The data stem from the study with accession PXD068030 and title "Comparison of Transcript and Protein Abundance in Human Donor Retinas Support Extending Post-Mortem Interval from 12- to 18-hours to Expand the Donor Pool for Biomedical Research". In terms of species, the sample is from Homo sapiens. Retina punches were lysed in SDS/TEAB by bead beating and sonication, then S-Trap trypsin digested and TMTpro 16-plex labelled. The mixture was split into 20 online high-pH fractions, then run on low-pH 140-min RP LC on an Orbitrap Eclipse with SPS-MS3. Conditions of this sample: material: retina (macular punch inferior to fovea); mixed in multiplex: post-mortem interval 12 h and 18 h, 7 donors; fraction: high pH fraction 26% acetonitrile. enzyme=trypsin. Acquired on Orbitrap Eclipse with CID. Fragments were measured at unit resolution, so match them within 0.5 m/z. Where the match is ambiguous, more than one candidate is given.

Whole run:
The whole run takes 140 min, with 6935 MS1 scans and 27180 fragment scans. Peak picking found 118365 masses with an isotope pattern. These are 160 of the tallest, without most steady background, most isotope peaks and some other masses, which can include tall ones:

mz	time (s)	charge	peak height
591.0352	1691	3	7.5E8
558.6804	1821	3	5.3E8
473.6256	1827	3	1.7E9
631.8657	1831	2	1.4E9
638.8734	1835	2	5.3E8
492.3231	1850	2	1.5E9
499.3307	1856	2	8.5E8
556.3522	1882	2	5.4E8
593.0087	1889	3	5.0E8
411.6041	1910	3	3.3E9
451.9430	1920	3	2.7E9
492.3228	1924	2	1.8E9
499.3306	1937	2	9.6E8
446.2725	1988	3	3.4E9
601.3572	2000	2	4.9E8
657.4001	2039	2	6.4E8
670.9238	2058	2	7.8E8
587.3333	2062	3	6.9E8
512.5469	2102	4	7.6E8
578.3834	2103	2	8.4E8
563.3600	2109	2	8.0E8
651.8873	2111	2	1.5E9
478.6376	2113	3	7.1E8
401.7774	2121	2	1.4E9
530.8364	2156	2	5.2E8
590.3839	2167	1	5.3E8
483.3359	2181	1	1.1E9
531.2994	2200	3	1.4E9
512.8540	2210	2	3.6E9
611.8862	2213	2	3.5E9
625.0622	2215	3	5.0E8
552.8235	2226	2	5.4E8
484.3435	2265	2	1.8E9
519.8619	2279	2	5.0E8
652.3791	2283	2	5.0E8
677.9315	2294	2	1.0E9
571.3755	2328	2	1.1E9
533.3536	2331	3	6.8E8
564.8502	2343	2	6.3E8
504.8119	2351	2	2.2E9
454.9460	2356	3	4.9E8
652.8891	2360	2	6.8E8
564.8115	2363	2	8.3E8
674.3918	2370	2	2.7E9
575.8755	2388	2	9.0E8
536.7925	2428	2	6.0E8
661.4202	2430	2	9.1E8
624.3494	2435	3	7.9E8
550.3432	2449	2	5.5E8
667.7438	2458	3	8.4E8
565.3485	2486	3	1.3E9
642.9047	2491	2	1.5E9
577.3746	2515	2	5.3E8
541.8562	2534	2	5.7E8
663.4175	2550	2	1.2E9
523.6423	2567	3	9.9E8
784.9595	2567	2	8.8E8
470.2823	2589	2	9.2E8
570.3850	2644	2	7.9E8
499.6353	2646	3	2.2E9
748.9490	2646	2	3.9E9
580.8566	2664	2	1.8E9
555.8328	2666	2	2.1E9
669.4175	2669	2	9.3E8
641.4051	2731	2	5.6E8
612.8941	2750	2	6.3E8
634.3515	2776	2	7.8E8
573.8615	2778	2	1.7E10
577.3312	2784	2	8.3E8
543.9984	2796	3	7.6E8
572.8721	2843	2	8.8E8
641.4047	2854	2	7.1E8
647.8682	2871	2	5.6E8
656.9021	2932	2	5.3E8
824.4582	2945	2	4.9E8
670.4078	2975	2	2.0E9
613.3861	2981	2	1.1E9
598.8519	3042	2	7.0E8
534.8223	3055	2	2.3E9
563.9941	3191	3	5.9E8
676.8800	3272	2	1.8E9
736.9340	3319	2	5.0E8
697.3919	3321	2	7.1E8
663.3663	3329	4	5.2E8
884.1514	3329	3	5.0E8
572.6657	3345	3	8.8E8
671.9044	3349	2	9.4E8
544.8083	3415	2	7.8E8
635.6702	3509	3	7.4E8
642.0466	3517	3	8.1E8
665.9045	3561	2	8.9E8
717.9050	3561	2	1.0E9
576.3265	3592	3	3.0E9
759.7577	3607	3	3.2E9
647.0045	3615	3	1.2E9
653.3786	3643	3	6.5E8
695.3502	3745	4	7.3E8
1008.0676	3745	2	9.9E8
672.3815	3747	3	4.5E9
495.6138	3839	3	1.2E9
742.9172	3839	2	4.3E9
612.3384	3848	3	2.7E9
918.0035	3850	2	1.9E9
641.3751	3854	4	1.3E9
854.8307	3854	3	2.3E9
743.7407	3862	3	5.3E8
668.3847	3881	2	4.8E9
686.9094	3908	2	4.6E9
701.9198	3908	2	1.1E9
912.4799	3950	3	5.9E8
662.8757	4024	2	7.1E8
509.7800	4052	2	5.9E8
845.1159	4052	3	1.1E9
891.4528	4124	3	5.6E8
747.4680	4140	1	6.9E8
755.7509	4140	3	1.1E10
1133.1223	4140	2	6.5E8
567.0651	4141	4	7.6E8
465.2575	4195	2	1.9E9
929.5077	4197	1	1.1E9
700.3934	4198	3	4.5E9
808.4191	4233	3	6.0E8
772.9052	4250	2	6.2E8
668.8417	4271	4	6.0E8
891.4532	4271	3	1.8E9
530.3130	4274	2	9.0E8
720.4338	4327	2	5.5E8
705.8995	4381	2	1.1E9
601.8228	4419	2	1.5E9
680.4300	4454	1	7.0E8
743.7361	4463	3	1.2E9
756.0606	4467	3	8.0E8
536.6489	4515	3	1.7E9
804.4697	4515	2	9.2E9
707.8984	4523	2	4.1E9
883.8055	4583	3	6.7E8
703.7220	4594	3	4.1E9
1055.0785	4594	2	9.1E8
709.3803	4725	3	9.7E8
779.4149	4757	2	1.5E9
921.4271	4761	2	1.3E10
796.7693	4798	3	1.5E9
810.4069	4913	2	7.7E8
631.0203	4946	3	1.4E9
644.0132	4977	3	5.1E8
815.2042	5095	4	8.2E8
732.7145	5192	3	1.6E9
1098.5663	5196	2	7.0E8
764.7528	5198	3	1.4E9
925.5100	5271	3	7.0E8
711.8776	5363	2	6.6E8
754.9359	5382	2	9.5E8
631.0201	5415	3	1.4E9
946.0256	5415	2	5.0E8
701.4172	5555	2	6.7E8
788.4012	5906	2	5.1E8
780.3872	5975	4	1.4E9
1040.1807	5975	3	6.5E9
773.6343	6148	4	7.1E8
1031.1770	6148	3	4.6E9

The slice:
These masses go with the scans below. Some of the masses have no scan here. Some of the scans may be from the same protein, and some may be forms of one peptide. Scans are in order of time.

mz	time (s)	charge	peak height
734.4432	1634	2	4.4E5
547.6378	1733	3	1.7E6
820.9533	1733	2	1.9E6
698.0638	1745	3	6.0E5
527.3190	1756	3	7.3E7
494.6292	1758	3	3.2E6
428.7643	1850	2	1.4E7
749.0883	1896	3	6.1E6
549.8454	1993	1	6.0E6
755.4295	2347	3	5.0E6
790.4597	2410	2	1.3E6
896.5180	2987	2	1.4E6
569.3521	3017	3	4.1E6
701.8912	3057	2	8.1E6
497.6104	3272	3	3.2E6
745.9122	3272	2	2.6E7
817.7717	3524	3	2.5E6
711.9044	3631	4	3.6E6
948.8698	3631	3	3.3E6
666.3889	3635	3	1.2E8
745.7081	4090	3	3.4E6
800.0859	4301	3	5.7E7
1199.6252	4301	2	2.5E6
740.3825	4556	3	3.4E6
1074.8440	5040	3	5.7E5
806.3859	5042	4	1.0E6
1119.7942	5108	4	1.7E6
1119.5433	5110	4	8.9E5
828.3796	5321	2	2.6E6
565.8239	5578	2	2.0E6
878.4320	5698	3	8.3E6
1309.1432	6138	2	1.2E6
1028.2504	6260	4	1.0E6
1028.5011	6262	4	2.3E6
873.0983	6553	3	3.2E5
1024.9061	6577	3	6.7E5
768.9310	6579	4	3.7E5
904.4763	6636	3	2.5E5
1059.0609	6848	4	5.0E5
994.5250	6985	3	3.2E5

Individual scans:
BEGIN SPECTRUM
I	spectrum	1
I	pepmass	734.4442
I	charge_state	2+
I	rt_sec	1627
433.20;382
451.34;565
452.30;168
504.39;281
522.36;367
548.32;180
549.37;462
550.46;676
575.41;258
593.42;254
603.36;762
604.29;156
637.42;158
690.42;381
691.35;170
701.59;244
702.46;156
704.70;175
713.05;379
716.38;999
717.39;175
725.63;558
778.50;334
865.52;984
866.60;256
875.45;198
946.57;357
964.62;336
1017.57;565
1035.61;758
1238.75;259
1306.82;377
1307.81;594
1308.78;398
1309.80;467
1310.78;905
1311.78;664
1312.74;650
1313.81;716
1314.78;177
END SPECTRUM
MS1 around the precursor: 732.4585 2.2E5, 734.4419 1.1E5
Ranking: {"[+304.2071]-QAVSGQAAK[+304.2071]": "very strong"}
Source protein: Microtubule-associated protein 6 (MAP6, Q96JE9)
Marked peaks:
433.20	b1
451.34	y1
452.30	y1 isotope
504.39	b2 or y2-H2O
522.36	y2
575.41	a3 or y3-H2O
593.42	y3
603.36	b3
604.29	b3 isotope
690.42	b4
691.35	b4 isotope
725.63	precursor-H2O++
778.50	y5
865.52	y6
866.60	y6 isotope
875.45	b6
946.57	b7
964.62	y7
1017.57	b8
1035.61	y8

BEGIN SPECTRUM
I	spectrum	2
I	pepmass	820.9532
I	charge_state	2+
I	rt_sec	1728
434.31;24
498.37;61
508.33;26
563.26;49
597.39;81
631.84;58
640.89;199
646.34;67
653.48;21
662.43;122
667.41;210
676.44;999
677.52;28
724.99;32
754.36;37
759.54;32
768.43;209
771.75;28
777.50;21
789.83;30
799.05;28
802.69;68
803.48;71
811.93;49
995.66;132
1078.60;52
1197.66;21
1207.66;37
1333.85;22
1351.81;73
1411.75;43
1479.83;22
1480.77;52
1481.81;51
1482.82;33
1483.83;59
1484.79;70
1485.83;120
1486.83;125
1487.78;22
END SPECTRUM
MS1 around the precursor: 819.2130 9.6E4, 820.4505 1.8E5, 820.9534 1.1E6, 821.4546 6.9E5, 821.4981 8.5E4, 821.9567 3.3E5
Ranking: {"[+304.2071]-EEK[+304.2071]PTSAPSS": "very strong"}
Source protein: Alpha-crystallin A chain (CRYAA, P02489)
Marked peaks:
434.31	b1
563.26	b2
597.39	b5++
640.89	b6++
646.34	y7
667.41	b7-H2O++
676.44	b7++
768.43	b9++
811.93	precursor-H2O++
995.66	b3
1078.60	y8
1207.66	y9
1333.85	b7-H2O
1351.81	b7

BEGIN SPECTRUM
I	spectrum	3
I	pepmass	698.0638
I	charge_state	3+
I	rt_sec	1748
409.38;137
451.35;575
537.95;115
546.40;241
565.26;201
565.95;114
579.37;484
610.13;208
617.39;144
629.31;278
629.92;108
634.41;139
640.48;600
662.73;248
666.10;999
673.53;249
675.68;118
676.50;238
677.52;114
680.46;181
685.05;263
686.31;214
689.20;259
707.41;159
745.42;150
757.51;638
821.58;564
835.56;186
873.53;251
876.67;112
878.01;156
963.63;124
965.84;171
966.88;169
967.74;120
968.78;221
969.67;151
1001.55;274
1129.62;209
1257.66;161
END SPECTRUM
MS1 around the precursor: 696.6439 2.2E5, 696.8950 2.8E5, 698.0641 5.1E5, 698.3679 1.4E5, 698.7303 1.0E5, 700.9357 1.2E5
Ranking: {"[+304.2071]-ALQQQQQQQQQK[+304.2071]": "very strong"}
Source protein: GRB10-interacting GYF protein 2 (GIGYF2, Q6Y7W6)
Marked peaks:
451.35	y1
546.40	y6++
565.26	b7++
579.37	y2
617.39	b3
629.31	b8++
707.41	y3
745.42	b4
757.51	b10++
821.58	b11++
835.56	y4
873.53	b5
963.63	y5
1001.55	b6
1129.62	b7
1257.66	b8

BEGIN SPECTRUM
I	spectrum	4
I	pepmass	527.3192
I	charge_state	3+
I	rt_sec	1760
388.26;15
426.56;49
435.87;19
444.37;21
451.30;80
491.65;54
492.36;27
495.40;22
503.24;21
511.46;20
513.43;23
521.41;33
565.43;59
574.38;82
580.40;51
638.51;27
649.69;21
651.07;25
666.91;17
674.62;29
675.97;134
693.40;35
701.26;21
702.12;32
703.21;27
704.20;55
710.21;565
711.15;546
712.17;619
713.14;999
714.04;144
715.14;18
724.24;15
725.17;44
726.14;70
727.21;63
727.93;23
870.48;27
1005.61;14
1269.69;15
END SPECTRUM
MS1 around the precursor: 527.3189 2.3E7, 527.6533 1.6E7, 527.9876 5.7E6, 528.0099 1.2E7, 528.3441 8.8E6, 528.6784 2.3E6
Ranking: {"[+304.2071]-NRPGSALEK[+304.2071]": "strong"}
Source protein: Cytochrome b-c1 complex subunit 1, mitochondrial (UQCRC1, P31930)
Marked peaks:
426.56	y5++
444.37	b6++
451.30	y1
503.24	y7++
521.41	precursor-H2O+++
565.43	b8++
580.40	y2
693.40	y3
870.48	b6-NH3
1005.61	y7

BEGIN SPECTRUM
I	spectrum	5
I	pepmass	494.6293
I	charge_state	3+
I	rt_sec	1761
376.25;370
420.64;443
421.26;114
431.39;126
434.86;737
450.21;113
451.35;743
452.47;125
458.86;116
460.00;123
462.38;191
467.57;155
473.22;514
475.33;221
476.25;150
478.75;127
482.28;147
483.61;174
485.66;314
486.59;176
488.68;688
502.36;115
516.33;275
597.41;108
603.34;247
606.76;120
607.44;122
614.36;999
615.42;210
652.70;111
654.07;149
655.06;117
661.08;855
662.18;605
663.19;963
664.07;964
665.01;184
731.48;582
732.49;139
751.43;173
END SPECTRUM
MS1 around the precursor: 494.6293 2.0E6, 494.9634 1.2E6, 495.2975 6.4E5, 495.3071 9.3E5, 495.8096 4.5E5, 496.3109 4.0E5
Ranking: {"[+304.2071]-GIQQHYK[+304.2071]": "very strong"}
Source protein: LYR motif-containing protein 9 (LYRM9, A8MSI8)
Marked peaks:
376.25	y3++
434.86	b5++
451.35	y1
452.47	y1 isotope
475.33	b2
488.68	precursor-H2O+++
516.33	b6++
603.34	b3
614.36	y2
615.42	y2 isotope
731.48	b4
732.49	b4 isotope
751.43	y3

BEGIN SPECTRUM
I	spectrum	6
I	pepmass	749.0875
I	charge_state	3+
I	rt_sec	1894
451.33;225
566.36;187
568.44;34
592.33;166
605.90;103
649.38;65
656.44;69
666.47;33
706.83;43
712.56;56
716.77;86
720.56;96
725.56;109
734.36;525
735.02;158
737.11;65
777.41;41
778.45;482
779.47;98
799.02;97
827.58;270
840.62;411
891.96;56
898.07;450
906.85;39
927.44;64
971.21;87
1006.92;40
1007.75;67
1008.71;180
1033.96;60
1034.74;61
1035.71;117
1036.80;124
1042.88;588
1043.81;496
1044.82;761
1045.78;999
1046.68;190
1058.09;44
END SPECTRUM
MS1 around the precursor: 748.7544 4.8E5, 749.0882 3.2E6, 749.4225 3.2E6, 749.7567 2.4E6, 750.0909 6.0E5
Ranking: {"[+304.2071]-SAEGPSTTK[+304.2071]PDDK[+304.2071]": "very strong"}
Source protein: Microtubule-associated protein 6 (MAP6, Q96JE9)
Marked peaks:
451.33	y1
566.36	y2
592.33	b3
605.90	y5++
649.38	b4
656.44	y6++
706.83	y7++
725.56	b9-H2O++
734.36	b9++
778.45	y4
779.47	y4 isotope
799.02	y9++
827.58	y10++
840.62	b11++
891.96	y11++
898.07	b12++
927.44	y12++

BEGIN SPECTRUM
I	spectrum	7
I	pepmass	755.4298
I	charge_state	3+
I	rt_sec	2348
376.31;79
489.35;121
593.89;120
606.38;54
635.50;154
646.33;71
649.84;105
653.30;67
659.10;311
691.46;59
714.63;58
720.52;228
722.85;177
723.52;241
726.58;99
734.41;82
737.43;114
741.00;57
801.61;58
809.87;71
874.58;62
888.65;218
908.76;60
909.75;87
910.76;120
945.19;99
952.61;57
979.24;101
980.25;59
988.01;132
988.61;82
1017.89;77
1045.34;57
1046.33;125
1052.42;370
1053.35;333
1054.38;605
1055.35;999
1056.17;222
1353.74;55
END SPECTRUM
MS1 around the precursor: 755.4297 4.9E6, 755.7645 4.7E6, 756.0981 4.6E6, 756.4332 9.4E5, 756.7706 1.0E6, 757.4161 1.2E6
Relative to scan 2, this peptide measures about 623.38 Da heavier. The peaks in common include that scan's y7. Shifted by that mass, divided by the ion's charge: scan 2's b6++ to 952.61 (b12++ here), b7++ to 988.01 (b13++ here).
Ranking: {"[+304.2071]-AIPVSREEK[+304.2071]PTSAPSS": "strong"}
Source protein: Alpha-crystallin A chain (CRYAA, P02489)
Marked peaks:
376.31	b1
489.35	b2
593.89	b8++
635.50	b12+++
646.33	y7
659.10	b13+++
691.46	b14+++
720.52	b15+++
809.87	b9++
888.65	y14++
945.19	y15++
952.61	b12++
979.24	b13-H2O++
988.01	b13++

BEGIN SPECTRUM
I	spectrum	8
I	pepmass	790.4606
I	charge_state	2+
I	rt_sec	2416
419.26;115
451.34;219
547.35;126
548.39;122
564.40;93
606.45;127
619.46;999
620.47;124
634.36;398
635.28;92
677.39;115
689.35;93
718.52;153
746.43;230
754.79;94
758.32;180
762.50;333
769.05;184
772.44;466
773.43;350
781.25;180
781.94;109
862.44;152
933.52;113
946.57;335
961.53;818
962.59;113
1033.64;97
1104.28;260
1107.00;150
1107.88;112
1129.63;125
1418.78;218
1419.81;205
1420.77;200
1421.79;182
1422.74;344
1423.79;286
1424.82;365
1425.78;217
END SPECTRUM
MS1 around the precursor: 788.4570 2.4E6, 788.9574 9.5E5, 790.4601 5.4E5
Ranking: {"[+304.2071]-NQSPMVPAK[+304.2071]": "very strong"}
Source protein: Microtubule-associated protein 6 (MAP6, Q96JE9)
Marked peaks:
419.26	b1
451.34	y1
547.35	b2
606.45	a3
619.46	y3
620.47	y3 isotope
634.36	b3
635.28	b3 isotope
718.52	y4
862.44	b5
933.52	a6
946.57	y6
961.53	b6
962.59	b6 isotope
1033.64	y7
1129.63	b8

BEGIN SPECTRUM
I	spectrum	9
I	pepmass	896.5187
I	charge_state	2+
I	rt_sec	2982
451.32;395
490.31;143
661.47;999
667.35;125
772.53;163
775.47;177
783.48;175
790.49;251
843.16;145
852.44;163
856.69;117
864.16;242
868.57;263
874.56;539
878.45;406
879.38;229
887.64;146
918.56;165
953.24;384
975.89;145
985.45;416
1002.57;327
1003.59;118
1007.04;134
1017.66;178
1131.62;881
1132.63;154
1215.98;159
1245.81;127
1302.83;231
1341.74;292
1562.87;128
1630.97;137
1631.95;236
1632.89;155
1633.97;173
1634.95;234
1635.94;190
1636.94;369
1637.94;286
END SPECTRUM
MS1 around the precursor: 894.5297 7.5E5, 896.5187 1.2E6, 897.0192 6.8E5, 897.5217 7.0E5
Ranking: {"[+304.2071]-GQGPMVQEPLK[+304.2071]": "very strong"}
Source protein: Microtubule-associated protein 6 (MAP6, Q96JE9)
Marked peaks:
451.32	y1
490.31	b2
661.47	y3
772.53	y4-H2O
775.47	b5
790.49	y4
874.56	b6
887.64	precursor-H2O++
918.56	y5
1002.57	b7
1003.59	b7 isotope
1017.66	y6
1131.62	b8
1132.63	b8 isotope
1245.81	y8
1302.83	y9
1341.74	b10

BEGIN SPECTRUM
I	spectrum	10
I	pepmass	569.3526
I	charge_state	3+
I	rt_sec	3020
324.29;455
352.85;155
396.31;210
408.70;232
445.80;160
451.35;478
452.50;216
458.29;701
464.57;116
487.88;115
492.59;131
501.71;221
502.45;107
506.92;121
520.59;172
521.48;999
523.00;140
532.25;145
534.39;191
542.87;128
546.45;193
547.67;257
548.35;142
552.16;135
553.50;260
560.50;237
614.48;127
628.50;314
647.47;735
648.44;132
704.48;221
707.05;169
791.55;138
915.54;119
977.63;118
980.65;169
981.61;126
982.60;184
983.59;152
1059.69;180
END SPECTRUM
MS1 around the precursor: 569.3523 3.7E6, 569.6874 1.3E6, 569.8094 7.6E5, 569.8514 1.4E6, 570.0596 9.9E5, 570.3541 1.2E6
Ranking: {"[+304.2071]-NQGLVVSGPVK[+304.2071]": "very strong"}
Source protein: Microtubule-associated protein 6 (MAP6, Q96JE9)
Marked peaks:
324.29	y3++
352.85	y4++
396.31	y5++
408.70	b5++
445.80	y6++
451.35	y1
458.29	b6++
501.71	b7++
521.48	b8-H2O++
552.16	y8++
628.50	b10++
647.47	y3
648.44	y3 isotope
704.48	y4
791.55	y5
915.54	b6
1059.69	b8

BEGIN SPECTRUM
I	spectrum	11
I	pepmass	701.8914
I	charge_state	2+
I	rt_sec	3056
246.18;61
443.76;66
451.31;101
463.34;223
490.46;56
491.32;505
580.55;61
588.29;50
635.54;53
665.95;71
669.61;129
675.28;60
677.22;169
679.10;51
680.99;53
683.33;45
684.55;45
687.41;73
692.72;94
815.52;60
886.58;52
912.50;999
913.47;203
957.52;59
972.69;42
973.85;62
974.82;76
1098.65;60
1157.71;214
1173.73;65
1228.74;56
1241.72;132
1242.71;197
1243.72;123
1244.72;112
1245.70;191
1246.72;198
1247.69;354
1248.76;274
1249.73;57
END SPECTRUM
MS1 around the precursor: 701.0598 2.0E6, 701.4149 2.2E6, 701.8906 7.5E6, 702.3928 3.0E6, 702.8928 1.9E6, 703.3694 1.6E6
Ranking: {"[+304.2071]-WPVQAAAEAR": "very strong"}
Source protein: Microtubule-associated protein 6 (MAP6, Q96JE9)
Marked peaks:
246.18	y2
463.34	a1
491.32	b1
687.41	b3
692.72	precursor-H2O++
886.58	b5
912.50	y9
913.47	y9 isotope
957.52	b6
1157.71	b8
1228.74	b9

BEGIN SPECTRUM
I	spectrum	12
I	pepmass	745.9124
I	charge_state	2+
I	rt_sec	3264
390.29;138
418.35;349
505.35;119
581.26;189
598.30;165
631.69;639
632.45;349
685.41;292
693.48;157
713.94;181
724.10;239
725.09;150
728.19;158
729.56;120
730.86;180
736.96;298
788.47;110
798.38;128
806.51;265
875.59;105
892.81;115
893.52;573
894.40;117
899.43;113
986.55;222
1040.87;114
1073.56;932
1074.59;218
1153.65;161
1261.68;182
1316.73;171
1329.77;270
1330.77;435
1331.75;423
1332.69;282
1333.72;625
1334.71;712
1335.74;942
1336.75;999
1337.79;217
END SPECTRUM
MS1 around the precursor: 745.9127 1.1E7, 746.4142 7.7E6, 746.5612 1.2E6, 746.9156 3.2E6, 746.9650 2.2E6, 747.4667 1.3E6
Ranking: {"[+304.2071]-LSSTISPYYR": "very strong"}
Source protein: Alpha-crystallin A chain (CRYAA, P02489)
Marked peaks:
390.29	a1
418.35	b1
505.35	b2
581.26	y4-NH3
598.30	y4
685.41	y5
693.48	b4
736.96	precursor-H2O++
788.47	b5-H2O
798.38	y6
806.51	b5
875.59	b6-H2O
893.52	b6
894.40	b6 isotope
899.43	y7
986.55	y8
1073.56	y9
1074.59	y9 isotope
1153.65	b8
1316.73	b9

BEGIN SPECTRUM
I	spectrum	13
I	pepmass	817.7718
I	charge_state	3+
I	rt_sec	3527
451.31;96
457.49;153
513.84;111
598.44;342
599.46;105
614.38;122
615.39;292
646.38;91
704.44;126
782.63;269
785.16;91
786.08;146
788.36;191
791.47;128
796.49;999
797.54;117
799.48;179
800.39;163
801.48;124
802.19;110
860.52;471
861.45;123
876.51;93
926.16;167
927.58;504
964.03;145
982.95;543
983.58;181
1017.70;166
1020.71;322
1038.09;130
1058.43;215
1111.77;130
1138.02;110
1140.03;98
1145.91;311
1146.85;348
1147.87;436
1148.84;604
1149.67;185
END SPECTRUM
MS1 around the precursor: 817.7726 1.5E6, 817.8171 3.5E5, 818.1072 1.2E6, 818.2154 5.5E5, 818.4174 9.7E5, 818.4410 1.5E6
Ranking: {"[+304.2071]-LVEVDSSRQQEYDFK[+304.2071]": "strong"}
Source protein: Lamin-B2 (LMNB2, Q03252)
Marked peaks:
451.31	y1
598.44	y2
599.46	y2 isotope
646.38	b3
788.36	b11++
796.49	y10++
860.52	b5
861.45	b5 isotope
876.51	y4
927.58	b13++
1017.70	y14++

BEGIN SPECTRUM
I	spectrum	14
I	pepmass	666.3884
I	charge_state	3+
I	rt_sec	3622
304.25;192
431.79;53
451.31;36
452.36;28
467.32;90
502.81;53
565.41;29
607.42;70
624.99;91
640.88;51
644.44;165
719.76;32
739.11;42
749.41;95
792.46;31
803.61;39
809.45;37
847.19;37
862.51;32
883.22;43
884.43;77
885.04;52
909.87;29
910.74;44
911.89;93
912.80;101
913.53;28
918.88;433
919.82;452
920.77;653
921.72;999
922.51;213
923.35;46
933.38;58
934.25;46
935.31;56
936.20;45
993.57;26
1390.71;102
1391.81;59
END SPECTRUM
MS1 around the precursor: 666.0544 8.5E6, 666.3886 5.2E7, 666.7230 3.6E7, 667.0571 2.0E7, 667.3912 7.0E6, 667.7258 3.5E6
Ranking: {"[+304.2071]-SEVELAAALSDK[+304.2071]R": "very strong"}
Source protein: Lamin-B2 (LMNB2, Q03252)
Marked peaks:
304.25	y2++
467.32	b6++
502.81	b7++
607.42	y2
624.99	y9++
739.11	y11++
749.41	b4
792.46	y4-NH3
803.61	y12++
809.45	y4
862.51	b5
911.89	b12++
922.51	y5
923.35	y5 isotope
933.38	b6
993.57	y6
1390.71	b11
1391.81	b11 isotope

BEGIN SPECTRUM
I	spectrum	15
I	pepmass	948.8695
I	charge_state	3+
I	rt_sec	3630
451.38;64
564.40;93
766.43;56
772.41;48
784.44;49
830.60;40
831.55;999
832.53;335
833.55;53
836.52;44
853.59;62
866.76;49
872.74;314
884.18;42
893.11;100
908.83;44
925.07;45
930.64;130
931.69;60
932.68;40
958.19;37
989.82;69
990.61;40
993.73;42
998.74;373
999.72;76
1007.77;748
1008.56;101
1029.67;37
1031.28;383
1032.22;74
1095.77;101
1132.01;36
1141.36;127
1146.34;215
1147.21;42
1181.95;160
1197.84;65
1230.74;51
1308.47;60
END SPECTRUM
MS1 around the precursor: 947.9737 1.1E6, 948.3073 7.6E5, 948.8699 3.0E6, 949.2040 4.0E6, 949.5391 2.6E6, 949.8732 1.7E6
Ranking: {"TQGPVATEPDK[+304.2071]DQGSVVPGLLK[+304.2071]": "very strong"}
Source protein: Microtubule-associated protein 6 (MAP6, Q96JE9)
Marked peaks:
451.38	y1
564.40	y2
766.43	b8-H2O
772.41	b12++
784.44	b8
831.55	y5
832.53	y5 isotope
836.52	b13++
872.74	y20+++
925.07	y12++
930.64	y6
931.69	y6 isotope
958.19	b16++
998.74	b17-H2O++
1007.77	b17++
1029.67	y7
1031.28	y14++
1095.77	y15++
1141.36	b20++
1146.34	y16++
1181.95	y17++
1197.84	b21++
1308.47	y20++

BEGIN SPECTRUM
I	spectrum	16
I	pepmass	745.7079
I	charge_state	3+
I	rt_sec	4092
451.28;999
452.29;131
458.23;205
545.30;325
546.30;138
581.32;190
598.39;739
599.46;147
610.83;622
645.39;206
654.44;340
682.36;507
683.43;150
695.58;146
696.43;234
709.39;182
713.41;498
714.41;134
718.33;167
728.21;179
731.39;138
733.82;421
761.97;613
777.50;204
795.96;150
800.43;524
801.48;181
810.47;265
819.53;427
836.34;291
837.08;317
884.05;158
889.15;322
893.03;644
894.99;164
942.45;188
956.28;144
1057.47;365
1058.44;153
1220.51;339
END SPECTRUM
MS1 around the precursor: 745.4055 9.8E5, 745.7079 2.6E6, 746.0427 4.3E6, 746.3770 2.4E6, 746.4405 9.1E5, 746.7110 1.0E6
Ranking: {"[+304.2071]-EFTPYDYSQSDFK[+304.2071]": "very strong"}
Source protein: Exosome complex component 10 (EXOSC10, Q01780)
Marked peaks:
451.28	y1
452.29	y1 isotope
581.32	b2
598.39	y2
599.46	y2 isotope
610.83	b7++
645.39	b8-H2O++
654.44	b8++ or a3
682.36	b3
683.43	b3 isotope
696.43	y3-NH3
709.39	b9-H2O++
713.41	y3
714.41	y3 isotope
718.33	b9++
761.97	b10++
777.50	y10++
800.43	y4
801.48	y4 isotope
810.47	b11-H2O++
819.53	b11++
884.05	b12-H2O++
893.03	b12++
942.45	b5
1057.47	b6
1058.44	b6 isotope
1220.51	b7

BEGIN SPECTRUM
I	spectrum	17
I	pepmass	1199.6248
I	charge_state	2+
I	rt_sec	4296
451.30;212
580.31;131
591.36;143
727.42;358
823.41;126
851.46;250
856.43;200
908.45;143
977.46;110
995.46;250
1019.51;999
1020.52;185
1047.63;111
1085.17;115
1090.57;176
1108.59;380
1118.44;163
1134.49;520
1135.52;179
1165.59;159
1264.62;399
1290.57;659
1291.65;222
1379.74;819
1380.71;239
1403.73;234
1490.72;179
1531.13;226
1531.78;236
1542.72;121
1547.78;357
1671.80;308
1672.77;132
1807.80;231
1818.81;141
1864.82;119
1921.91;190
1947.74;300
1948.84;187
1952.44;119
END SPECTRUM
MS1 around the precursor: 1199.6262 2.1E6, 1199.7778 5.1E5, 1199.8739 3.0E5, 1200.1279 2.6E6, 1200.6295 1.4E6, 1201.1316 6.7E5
Ranking: {"[+304.2071]-ATGGPYGSLGVDYEFEK[+304.2071]": "very strong"}
Source protein: Heat shock 70 kDa protein 12A (HSPA12A, O43301)
Marked peaks:
451.30	y1
580.31	y2
591.36	b4
727.42	y3
823.41	a6
851.46	b6
856.43	y4
908.45	b7
977.46	b8-H2O
995.46	b8
1019.51	y5
1020.52	y5 isotope
1090.57	b9-H2O
1108.59	b9
1134.49	y6
1135.52	y6 isotope
1165.59	b10
1264.62	b11
1290.57	y8
1291.65	y8 isotope
1379.74	b12
1380.71	b12 isotope
1403.73	y9
1490.72	y10
1542.72	b13
1547.78	y11
1671.80	b14
1672.77	b14 isotope
1807.80	y13
1818.81	b15
1864.82	y14
1921.91	y15
1947.74	b16
1948.84	b16 isotope

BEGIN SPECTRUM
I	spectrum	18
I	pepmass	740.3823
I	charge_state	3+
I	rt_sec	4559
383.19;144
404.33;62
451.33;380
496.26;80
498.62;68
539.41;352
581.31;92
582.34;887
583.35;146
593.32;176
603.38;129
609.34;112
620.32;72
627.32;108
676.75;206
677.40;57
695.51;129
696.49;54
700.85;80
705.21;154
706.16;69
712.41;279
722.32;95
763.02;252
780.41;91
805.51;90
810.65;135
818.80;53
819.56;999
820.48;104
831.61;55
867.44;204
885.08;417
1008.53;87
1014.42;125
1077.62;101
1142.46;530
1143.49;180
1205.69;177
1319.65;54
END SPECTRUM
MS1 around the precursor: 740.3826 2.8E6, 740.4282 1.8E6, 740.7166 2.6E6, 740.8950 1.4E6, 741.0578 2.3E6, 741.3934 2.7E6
Ranking: {"[+304.2071]-AC[+57.0215]DESFQPLGDIMK[+304.2071]": "very strong"}
Source protein: GRB10-interacting GYF protein 2 (GIGYF2, Q6Y7W6)
Marked peaks:
451.33	y1
539.41	y7++
582.34	y2
583.35	y2 isotope
603.38	y8++
620.32	b8++
676.75	b9++ or y9++
695.51	y3
705.21	b10++
763.02	b11++
780.41	b4
810.65	b12-H2O++ or y4
819.56	b12++
867.44	y5
885.08	b13++
1014.42	b6
1077.62	y7
1142.46	b7
1143.49	b7 isotope
1205.69	y8

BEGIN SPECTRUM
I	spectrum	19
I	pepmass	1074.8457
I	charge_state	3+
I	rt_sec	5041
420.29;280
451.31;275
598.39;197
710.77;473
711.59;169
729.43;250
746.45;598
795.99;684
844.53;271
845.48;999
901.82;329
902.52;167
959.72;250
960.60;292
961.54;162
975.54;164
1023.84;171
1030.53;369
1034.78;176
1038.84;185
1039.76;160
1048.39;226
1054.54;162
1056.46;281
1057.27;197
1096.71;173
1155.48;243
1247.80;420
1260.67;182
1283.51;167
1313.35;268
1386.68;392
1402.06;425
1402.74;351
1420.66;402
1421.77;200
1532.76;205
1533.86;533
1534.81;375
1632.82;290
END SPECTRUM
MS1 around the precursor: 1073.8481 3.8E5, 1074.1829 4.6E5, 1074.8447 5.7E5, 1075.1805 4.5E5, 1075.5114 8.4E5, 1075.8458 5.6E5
Ranking: {"[+304.2071]-DPYEAC[+57.0215]DGAHAVVIC[+57.0215]TEWDMFK[+304.2071]": "very strong"}
Source protein: UDP-glucose 6-dehydrogenase (UGDH, O60701)
Marked peaks:
420.29	b1
451.31	y1
598.39	y2
710.77	b10++ or y8++
729.43	y3
746.45	b11++
795.99	b12++
844.53	y4
845.48	b13++
901.82	y12++ or b14++
1030.53	y5
1034.78	y15++
1155.48	b7
1247.80	b19++
1260.67	y7
1283.51	b9
1313.35	b20++
1386.68	b21++
1402.06	y21++
1420.66	y8 or b10
1533.86	y9
1534.81	y9 isotope
1632.82	y10

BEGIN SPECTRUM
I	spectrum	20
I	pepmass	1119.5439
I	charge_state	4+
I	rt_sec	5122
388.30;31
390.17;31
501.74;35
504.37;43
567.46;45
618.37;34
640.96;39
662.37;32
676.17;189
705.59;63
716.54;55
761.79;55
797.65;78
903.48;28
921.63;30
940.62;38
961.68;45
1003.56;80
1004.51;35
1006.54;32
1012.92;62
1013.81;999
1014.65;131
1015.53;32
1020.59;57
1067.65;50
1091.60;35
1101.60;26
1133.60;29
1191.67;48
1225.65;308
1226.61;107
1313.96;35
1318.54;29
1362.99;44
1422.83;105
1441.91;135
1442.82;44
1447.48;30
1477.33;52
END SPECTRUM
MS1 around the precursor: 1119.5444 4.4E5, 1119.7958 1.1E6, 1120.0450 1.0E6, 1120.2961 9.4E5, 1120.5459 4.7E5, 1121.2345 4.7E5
Ranking: {"[+304.2071]-DLETGTVLFEIAK[+304.2071]PC[+57.0215]VSDQEEDEEEGGGDVDISAGR": "strong"}
Source protein: Protein unc-119 homolog B (UNC119B, A6NIH7)
Marked peaks:
390.17	y4
618.37	y6
662.37	b3
903.48	b6-H2O
921.63	b6
961.68	y24+++
1003.56	y11
1004.51	y11 isotope
1013.81	b13++
1020.59	b7
1133.60	b8
1191.67	b16++
1225.65	y23++
1441.91	y24++

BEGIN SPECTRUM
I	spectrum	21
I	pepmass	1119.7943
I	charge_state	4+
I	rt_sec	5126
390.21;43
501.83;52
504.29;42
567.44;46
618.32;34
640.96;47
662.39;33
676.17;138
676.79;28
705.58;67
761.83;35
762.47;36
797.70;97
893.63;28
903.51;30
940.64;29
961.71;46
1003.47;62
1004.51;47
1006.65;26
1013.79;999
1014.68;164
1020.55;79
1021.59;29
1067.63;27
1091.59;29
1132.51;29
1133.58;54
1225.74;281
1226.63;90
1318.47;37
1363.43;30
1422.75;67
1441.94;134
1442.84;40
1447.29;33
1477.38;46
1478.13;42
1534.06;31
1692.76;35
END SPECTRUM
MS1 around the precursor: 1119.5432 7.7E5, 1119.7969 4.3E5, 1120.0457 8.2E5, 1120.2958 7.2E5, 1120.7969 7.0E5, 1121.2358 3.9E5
Ranking: {"[+304.2071]-DLETGTVLFEIAK[+304.2071]PC[+57.0215]VSDQEEDEEEGGGDVDISAGR isolated at M+1": "strong"}
Source protein: Protein unc-119 homolog B (UNC119B, A6NIH7)
Marked peaks:
390.21	y4
618.32	y6
662.39	b3
797.70	b12++
903.51	b6-H2O
961.71	y24+++
1003.47	y11
1004.51	y11 isotope
1013.79	b13++
1020.55	b7
1021.59	b7 isotope
1132.51	y12
1133.58	b8
1225.74	y23++
1441.94	y24++

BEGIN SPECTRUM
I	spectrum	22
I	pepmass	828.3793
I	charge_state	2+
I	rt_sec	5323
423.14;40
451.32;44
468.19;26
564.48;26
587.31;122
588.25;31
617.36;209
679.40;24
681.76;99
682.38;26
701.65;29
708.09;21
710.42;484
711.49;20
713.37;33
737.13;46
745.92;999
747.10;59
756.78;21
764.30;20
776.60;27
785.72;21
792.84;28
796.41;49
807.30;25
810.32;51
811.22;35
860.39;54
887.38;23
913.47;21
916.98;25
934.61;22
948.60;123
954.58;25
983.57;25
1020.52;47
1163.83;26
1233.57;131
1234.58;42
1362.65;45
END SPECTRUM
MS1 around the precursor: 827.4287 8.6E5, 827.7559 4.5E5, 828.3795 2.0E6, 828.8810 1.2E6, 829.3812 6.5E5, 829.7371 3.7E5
Ranking: {"[+304.2071]-YGGMFC[+57.0215]NVEGAF": "strong"}
Source protein: Isoform LCRMP-4 of Dihydropyrimidinase-related protein 3 (DPYSL3, Q14195-2)
Marked peaks:
423.14	y4
468.19	b1
713.37	b4
796.41	y7
860.39	b5
1020.52	b6
1233.57	b8
1234.58	b8 isotope
1362.65	b9

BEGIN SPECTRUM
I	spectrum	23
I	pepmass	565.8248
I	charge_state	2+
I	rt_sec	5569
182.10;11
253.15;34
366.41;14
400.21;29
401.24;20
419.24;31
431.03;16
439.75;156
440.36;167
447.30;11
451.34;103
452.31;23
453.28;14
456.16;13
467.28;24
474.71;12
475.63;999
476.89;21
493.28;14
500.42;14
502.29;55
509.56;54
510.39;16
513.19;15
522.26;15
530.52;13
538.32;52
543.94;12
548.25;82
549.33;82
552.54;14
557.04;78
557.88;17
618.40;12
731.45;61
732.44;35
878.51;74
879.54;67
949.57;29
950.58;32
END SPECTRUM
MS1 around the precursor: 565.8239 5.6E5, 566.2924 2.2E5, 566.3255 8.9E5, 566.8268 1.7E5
Ranking: {"[+304.2071]-ALEIFAY": "moderate"}
Source protein: Heat shock 70 kDa protein 12A (HSPA12A, O43301), if the peptide is right
Marked peaks:
182.10	y1
253.15	y2
400.21	y3
557.04	precursor-H2O++
731.45	b4
732.44	b4 isotope
878.51	b5
949.57	b6

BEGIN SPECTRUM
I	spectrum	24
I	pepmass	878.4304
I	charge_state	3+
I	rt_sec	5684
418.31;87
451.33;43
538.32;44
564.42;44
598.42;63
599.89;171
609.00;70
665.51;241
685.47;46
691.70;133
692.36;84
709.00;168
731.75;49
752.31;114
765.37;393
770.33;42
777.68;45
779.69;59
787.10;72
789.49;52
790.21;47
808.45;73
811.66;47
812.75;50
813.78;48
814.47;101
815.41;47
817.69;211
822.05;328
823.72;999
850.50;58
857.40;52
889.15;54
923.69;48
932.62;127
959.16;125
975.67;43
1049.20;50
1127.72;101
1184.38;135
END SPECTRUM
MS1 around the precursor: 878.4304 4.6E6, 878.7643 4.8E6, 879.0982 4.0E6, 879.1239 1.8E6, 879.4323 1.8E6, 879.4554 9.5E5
Ranking: {"[+304.2071]-LPSNVDQSALSC[+57.0215]SLSADGM[+15.9949]LTF": "weak"}
Source protein: Alpha-crystallin A chain (CRYAA, P02489), if the peptide is right
Marked peaks:
418.31	b1
665.51	b10++
709.00	b11++
752.31	y7-H2O
770.33	y7
823.72	b13-H2O++
857.40	y8
889.15	b14++
932.62	b15++
959.16	b16-H2O++
1127.72	b19++
1184.38	b20++

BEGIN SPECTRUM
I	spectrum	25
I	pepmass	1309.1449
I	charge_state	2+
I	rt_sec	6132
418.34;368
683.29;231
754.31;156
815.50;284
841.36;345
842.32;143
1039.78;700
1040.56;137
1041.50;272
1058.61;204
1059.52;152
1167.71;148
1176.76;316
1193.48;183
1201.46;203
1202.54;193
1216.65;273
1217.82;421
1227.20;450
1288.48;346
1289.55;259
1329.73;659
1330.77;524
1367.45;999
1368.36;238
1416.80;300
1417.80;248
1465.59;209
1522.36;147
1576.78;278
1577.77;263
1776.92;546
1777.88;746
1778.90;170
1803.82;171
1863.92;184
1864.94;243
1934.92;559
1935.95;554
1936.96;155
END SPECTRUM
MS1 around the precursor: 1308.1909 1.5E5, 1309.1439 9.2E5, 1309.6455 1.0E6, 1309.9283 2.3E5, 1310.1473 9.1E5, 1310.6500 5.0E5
Ranking: {"[+304.2071]-LPSNVDQSALSC[+57.0215]SLSADGMLTF": "strong"}
Source protein: Alpha-crystallin A chain (CRYAA, P02489)
Marked peaks:
418.34	b1
683.29	y6
754.31	y7
815.50	b5
841.36	y8
842.32	y8 isotope
1041.50	y10 or b7-NH3
1058.61	b7
1059.52	b7 isotope
1201.46	y11
1202.54	y11 isotope
1216.65	b9
1288.48	y12
1289.55	y12 isotope
1329.73	b10
1330.77	b10 isotope
1416.80	b11
1417.80	b11 isotope
1576.78	b12
1577.77	b12 isotope
1776.92	b14
1777.88	b14 isotope
1863.92	b15
1864.94	b15 isotope
1934.92	b16
1935.95	b16 isotope

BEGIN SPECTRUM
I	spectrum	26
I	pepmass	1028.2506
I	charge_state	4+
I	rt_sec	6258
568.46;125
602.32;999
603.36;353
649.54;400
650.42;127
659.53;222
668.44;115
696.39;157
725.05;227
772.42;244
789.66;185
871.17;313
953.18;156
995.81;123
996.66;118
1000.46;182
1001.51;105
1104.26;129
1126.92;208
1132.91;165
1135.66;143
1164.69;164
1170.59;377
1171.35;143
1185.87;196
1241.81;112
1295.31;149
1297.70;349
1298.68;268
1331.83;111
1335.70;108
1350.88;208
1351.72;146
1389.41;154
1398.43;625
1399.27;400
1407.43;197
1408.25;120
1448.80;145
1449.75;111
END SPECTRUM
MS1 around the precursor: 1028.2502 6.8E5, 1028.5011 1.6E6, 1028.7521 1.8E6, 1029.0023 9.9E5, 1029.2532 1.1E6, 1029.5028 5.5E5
Ranking: {"[+304.2071]-QTWESQASLIEYYSDYTENSIPTVDLGIPNTDR": "strong"}
Source protein: Beta-1,3-glucosyltransferase (B3GLCT, Q6Y288)
Marked peaks:
568.46	b7++
602.32	y5
603.36	y5 isotope
649.54	y12++
772.42	y7
789.66	b11++
871.17	y16++
1000.46	y9
1001.51	y9 isotope
1104.26	y20++
1135.66	b7
1185.87	y21++ or b17++
1297.70	y12
1298.68	y12 isotope
1331.83	y23++
1335.70	b9
1350.88	b20++
1398.43	b21-H2O++
1407.43	b21++
1448.80	b10
1449.75	b10 isotope

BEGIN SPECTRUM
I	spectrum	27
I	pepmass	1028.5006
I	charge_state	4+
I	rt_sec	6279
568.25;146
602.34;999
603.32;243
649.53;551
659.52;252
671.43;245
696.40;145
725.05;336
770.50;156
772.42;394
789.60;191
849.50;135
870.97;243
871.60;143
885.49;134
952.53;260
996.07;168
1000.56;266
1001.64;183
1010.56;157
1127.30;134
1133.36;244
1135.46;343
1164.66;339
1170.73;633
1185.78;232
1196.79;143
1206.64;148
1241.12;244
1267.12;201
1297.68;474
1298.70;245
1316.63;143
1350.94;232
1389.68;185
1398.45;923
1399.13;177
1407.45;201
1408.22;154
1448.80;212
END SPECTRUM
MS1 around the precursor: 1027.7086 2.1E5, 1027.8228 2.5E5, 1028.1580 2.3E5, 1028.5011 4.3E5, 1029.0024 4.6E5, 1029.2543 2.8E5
Ranking: {"[+304.2071]-QTWESQASLIEYYSDYTENSIPTVDLGIPNTDR isolated at M+1": "strong"}
Source protein: Beta-1,3-glucosyltransferase (B3GLCT, Q6Y288)
Marked peaks:
602.34	y5
603.32	y5 isotope
649.53	y12++
725.05	b10++
772.42	y7
789.60	b11++
849.50	b4
870.97	y16++
885.49	y8
952.53	b13++
1000.56	y9
1001.64	y9 isotope
1135.46	b16++ or b7
1185.78	y21++ or b17++
1241.12	b18-H2O++
1267.12	y22++
1297.68	y12
1298.70	y12 isotope
1350.94	b20++
1398.45	b21-H2O++
1407.45	b21++
1448.80	b10

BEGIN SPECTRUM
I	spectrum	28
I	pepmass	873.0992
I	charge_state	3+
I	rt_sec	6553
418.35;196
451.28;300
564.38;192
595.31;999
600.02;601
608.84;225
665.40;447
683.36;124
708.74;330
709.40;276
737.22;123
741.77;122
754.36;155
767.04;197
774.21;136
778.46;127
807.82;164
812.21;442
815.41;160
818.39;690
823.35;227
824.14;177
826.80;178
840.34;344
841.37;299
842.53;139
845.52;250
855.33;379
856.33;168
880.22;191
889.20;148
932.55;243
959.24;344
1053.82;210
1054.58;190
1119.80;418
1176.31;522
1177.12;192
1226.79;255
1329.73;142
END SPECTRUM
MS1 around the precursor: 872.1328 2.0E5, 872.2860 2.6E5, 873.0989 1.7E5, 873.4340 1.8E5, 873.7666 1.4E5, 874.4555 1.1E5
The same neutral mass as scan 25, in a different charge state, but 7 min later. Shared peaks include scan 25's b1, b5, b10, y6 and y7.
Ranking: {"[+304.2071]-LPSNVDQSALSC[+57.0215]SLSADGMLTF": "strong"}
Source protein: Alpha-crystallin A chain (CRYAA, P02489)
Marked peaks:
418.35	b1
665.40	b10++ or y6-H2O
683.36	y6
708.74	b11++
754.36	y7
815.41	b5
823.35	y8-H2O or b13-H2O++
880.22	b14-H2O++
889.20	b14++
932.55	b15++
959.24	b16-H2O++
1053.82	b18++
1119.80	b19++
1176.31	b20++
1226.79	b21++
1329.73	b10

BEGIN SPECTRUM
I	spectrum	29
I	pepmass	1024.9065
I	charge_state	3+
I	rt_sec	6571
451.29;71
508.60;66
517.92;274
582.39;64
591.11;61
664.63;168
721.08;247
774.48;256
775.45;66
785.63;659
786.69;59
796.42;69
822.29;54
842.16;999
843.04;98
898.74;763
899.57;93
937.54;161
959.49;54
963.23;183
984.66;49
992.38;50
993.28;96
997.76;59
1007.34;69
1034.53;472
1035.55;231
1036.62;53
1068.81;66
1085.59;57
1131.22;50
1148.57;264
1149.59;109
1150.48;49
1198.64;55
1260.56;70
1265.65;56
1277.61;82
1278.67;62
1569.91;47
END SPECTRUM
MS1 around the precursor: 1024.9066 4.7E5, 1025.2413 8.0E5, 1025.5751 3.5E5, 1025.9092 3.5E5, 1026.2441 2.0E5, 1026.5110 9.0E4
Ranking: {"[+304.2071]-QEVLPLTLELEILENPPEEMK[+304.2071]": "very strong"}
Source protein: Eukaryotic translation initiation factor 4 gamma 3 (EIF4G3, O43432)
Marked peaks:
451.29	y1
517.92	y6++
582.39	y2
664.63	b9++
721.08	b10++
774.48	b4
775.45	b4 isotope
785.63	b11++
842.16	b12++
898.74	b13++
937.54	y5
963.23	b14++
984.66	b6
1034.53	y6
1035.55	y6 isotope
1085.59	b7
1148.57	y7
1149.59	y7 isotope
1198.64	b8
1260.56	y8-NH3
1277.61	y8
1278.67	y8 isotope
1569.91	b11

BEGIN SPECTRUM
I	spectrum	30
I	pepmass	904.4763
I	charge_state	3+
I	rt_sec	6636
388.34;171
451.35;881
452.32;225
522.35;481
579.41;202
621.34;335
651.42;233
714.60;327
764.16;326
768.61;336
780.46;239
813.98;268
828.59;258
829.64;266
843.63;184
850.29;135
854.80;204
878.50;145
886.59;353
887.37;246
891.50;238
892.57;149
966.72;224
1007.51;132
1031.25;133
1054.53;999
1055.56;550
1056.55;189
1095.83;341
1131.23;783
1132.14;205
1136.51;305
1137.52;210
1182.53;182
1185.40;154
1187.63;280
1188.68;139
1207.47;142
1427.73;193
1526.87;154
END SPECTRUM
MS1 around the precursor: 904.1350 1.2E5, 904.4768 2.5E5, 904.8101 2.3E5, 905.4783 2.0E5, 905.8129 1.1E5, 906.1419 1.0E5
Ranking: {"[+304.2071]-MVNELYPYIVEFEEEAK[+304.2071]": "very strong"}
Source protein: Aprataxin (APTX, Q7Z2E3)
Marked peaks:
451.35	y1
452.32	y1 isotope
522.35	y2
621.34	a3
651.42	y3
714.60	b9++
764.16	b10++
780.46	y4
828.59	b11++
829.64	y11++
891.50	b5
892.57	b5 isotope
966.72	b13++
1031.25	b14++
1054.53	b6
1055.56	b6 isotope
1056.55	y6
1095.83	b15++
1131.23	b16++
1427.73	b9
1526.87	b10

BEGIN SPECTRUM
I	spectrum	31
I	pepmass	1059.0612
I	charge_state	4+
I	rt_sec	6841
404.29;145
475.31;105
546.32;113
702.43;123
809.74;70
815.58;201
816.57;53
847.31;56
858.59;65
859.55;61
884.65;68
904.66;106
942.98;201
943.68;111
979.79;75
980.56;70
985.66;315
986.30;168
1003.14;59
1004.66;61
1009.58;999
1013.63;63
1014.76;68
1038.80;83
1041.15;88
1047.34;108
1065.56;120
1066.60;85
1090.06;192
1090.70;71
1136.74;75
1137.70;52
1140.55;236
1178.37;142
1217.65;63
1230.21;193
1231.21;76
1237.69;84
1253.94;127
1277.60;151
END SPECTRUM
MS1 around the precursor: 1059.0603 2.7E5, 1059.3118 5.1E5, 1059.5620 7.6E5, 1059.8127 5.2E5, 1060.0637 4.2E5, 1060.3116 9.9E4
Ranking: {"[+304.2071]-VAAGVLC[+47.9847]ELAQDK[+304.2071]EAAEAIEAEGATAPLTELLHSR": "weak"}
Source protein: Catenin beta-1 (CTNNB1, P35222), if the peptide is right
Marked peaks:
404.29	b1
475.31	b2
546.32	b3
702.43	b5
815.58	b6
816.57	b6 isotope
904.66	y17++
942.98	y24+++
985.66	y25+++
1004.66	y19++
1009.58	y26+++
1065.56	y9
1066.60	y9 isotope
1090.06	y28+++
1136.74	y10
1137.70	y10 isotope
1140.55	y22++ or y29+++
1178.37	b17++
1230.21	y32+++
1237.69	y11
1253.94	y33+++
1277.60	y34+++

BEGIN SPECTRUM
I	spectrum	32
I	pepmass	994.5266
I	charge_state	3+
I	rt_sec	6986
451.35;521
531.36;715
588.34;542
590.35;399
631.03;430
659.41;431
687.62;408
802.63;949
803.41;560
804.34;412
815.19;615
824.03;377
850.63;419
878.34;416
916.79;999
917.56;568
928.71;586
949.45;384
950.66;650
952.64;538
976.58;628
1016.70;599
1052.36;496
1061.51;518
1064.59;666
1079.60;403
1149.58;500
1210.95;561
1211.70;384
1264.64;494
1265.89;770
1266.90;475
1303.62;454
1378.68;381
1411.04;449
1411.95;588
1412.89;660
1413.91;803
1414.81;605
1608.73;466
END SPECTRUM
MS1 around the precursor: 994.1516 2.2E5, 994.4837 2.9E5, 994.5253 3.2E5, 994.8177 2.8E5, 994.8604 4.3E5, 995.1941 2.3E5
Ranking: {"[+304.2071]-EQLEQELEELTASLFEEAHK[+304.2071]": "very strong"}
Source protein: Guanine nucleotide exchange factor for Rab-3A (RAB3IL1, Q8TBN0)
Marked peaks:
451.35	y1
588.34	y2
659.41	y3
824.03	b11++
950.66	b14-H2O++
1061.51	b6
1064.59	y6
1210.95	y18++
1264.64	y8
1303.62	b8

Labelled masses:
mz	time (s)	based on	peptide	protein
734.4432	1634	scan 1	[+304.2071]-QAVSGQAAK[+304.2071]	MAP6
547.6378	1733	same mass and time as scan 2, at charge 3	[+304.2071]-EEK[+304.2071]PTSAPSS	CRYAA
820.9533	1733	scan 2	[+304.2071]-EEK[+304.2071]PTSAPSS	CRYAA
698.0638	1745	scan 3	[+304.2071]-ALQQQQQQQQQK[+304.2071]	GIGYF2
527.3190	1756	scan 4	[+304.2071]-NRPGSALEK[+304.2071]	UQCRC1
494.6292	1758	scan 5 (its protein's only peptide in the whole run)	[+304.2071]-GIQQHYK[+304.2071]	LYRM9 (rests on one peptide)
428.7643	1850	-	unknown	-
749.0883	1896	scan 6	[+304.2071]-SAEGPSTTK[+304.2071]PDDK[+304.2071]	MAP6
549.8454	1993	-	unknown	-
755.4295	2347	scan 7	[+304.2071]-AIPVSREEK[+304.2071]PTSAPSS	CRYAA
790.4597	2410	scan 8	[+304.2071]-NQSPMVPAK[+304.2071]	MAP6
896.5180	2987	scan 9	[+304.2071]-GQGPMVQEPLK[+304.2071]	MAP6
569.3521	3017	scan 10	[+304.2071]-NQGLVVSGPVK[+304.2071]	MAP6
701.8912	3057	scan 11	[+304.2071]-WPVQAAAEAR	MAP6
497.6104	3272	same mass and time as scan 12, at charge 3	[+304.2071]-LSSTISPYYR	CRYAA
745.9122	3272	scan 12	[+304.2071]-LSSTISPYYR	CRYAA
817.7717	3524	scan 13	[+304.2071]-LVEVDSSRQQEYDFK[+304.2071]	LMNB2
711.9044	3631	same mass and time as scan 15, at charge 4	TQGPVATEPDK[+304.2071]DQGSVVPGLLK[+304.2071]	MAP6
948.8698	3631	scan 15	TQGPVATEPDK[+304.2071]DQGSVVPGLLK[+304.2071]	MAP6
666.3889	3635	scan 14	[+304.2071]-SEVELAAALSDK[+304.2071]R	LMNB2
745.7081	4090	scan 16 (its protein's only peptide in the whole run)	[+304.2071]-EFTPYDYSQSDFK[+304.2071]	EXOSC10 (rests on one peptide)
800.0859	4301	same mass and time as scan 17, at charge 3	[+304.2071]-ATGGPYGSLGVDYEFEK[+304.2071]	HSPA12A
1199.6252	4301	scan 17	[+304.2071]-ATGGPYGSLGVDYEFEK[+304.2071]	HSPA12A
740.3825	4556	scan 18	[+304.2071]-AC[+57.0215]DESFQPLGDIMK[+304.2071]	GIGYF2
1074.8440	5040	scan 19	[+304.2071]-DPYEAC[+57.0215]DGAHAVVIC[+57.0215]TEWDMFK[+304.2071]	UGDH
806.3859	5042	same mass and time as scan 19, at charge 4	[+304.2071]-DPYEAC[+57.0215]DGAHAVVIC[+57.0215]TEWDMFK[+304.2071]	UGDH
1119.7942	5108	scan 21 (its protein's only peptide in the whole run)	[+304.2071]-DLETGTVLFEIAK[+304.2071]PC[+57.0215]VSDQEEDEEEGGGDVDISAGR isolated at M+1	UNC119B (rests on one peptide)
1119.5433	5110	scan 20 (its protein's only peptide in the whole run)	[+304.2071]-DLETGTVLFEIAK[+304.2071]PC[+57.0215]VSDQEEDEEEGGGDVDISAGR	UNC119B (rests on one peptide)
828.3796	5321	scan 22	[+304.2071]-YGGMFC[+57.0215]NVEGAF	DPYSL3
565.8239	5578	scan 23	[+304.2071]-ALEIFAY (uncertain)	HSPA12A, if the peptide is right
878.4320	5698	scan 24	[+304.2071]-LPSNVDQSALSC[+57.0215]SLSADGM[+15.9949]LTF (uncertain)	CRYAA, if the peptide is right
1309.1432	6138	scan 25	[+304.2071]-LPSNVDQSALSC[+57.0215]SLSADGMLTF	CRYAA
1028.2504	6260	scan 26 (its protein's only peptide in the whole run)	[+304.2071]-QTWESQASLIEYYSDYTENSIPTVDLGIPNTDR	B3GLCT (rests on one peptide)
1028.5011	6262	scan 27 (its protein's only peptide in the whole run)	[+304.2071]-QTWESQASLIEYYSDYTENSIPTVDLGIPNTDR isolated at M+1	B3GLCT (rests on one peptide)
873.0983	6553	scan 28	[+304.2071]-LPSNVDQSALSC[+57.0215]SLSADGMLTF	CRYAA
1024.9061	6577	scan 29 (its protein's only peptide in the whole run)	[+304.2071]-QEVLPLTLELEILENPPEEMK[+304.2071]	EIF4G3 (rests on one peptide)
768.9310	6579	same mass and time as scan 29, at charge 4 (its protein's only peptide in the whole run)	[+304.2071]-QEVLPLTLELEILENPPEEMK[+304.2071]	EIF4G3 (rests on one peptide)
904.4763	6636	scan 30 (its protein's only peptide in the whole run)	[+304.2071]-MVNELYPYIVEFEEEAK[+304.2071]	APTX (rests on one peptide)
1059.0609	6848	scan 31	[+304.2071]-VAAGVLC[+47.9847]ELAQDK[+304.2071]EAAEAIEAEGATAPLTELLHSR (uncertain)	CTNNB1, if the peptide is right
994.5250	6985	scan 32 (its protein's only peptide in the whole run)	[+304.2071]-EQLEQELEELTASLFEEAHK[+304.2071]	RAB3IL1 (rests on one peptide)

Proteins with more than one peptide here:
- Scans 1, 6, 8, 9, 10, 11 and 15: 7 peptides of Microtubule-associated protein 6 (MAP6, Q96JE9). These scans cover residues 204-213, 401-409, 412-424, 451-483, 539-547 and 671-681 of its 813 residues.
- Scans 2, 7, 12, 25 and 28: 4 peptides of Alpha-crystallin A chain (CRYAA, P02489). These scans cover residues 40-49, 120-141 and 158-173 of its 173 residues. Scan 24 may belong here too.
- Scans 3 and 18: 2 peptides of GRB10-interacting GYF protein 2 (GIGYF2, Q6Y7W6). These scans cover residues 572-585 and 974-985 of its 1299 residues.
- Scans 13 and 14: 2 peptides of Lamin-B2 (LMNB2, Q03252). These scans cover residues 159-171 and 241-255 of its 620 residues.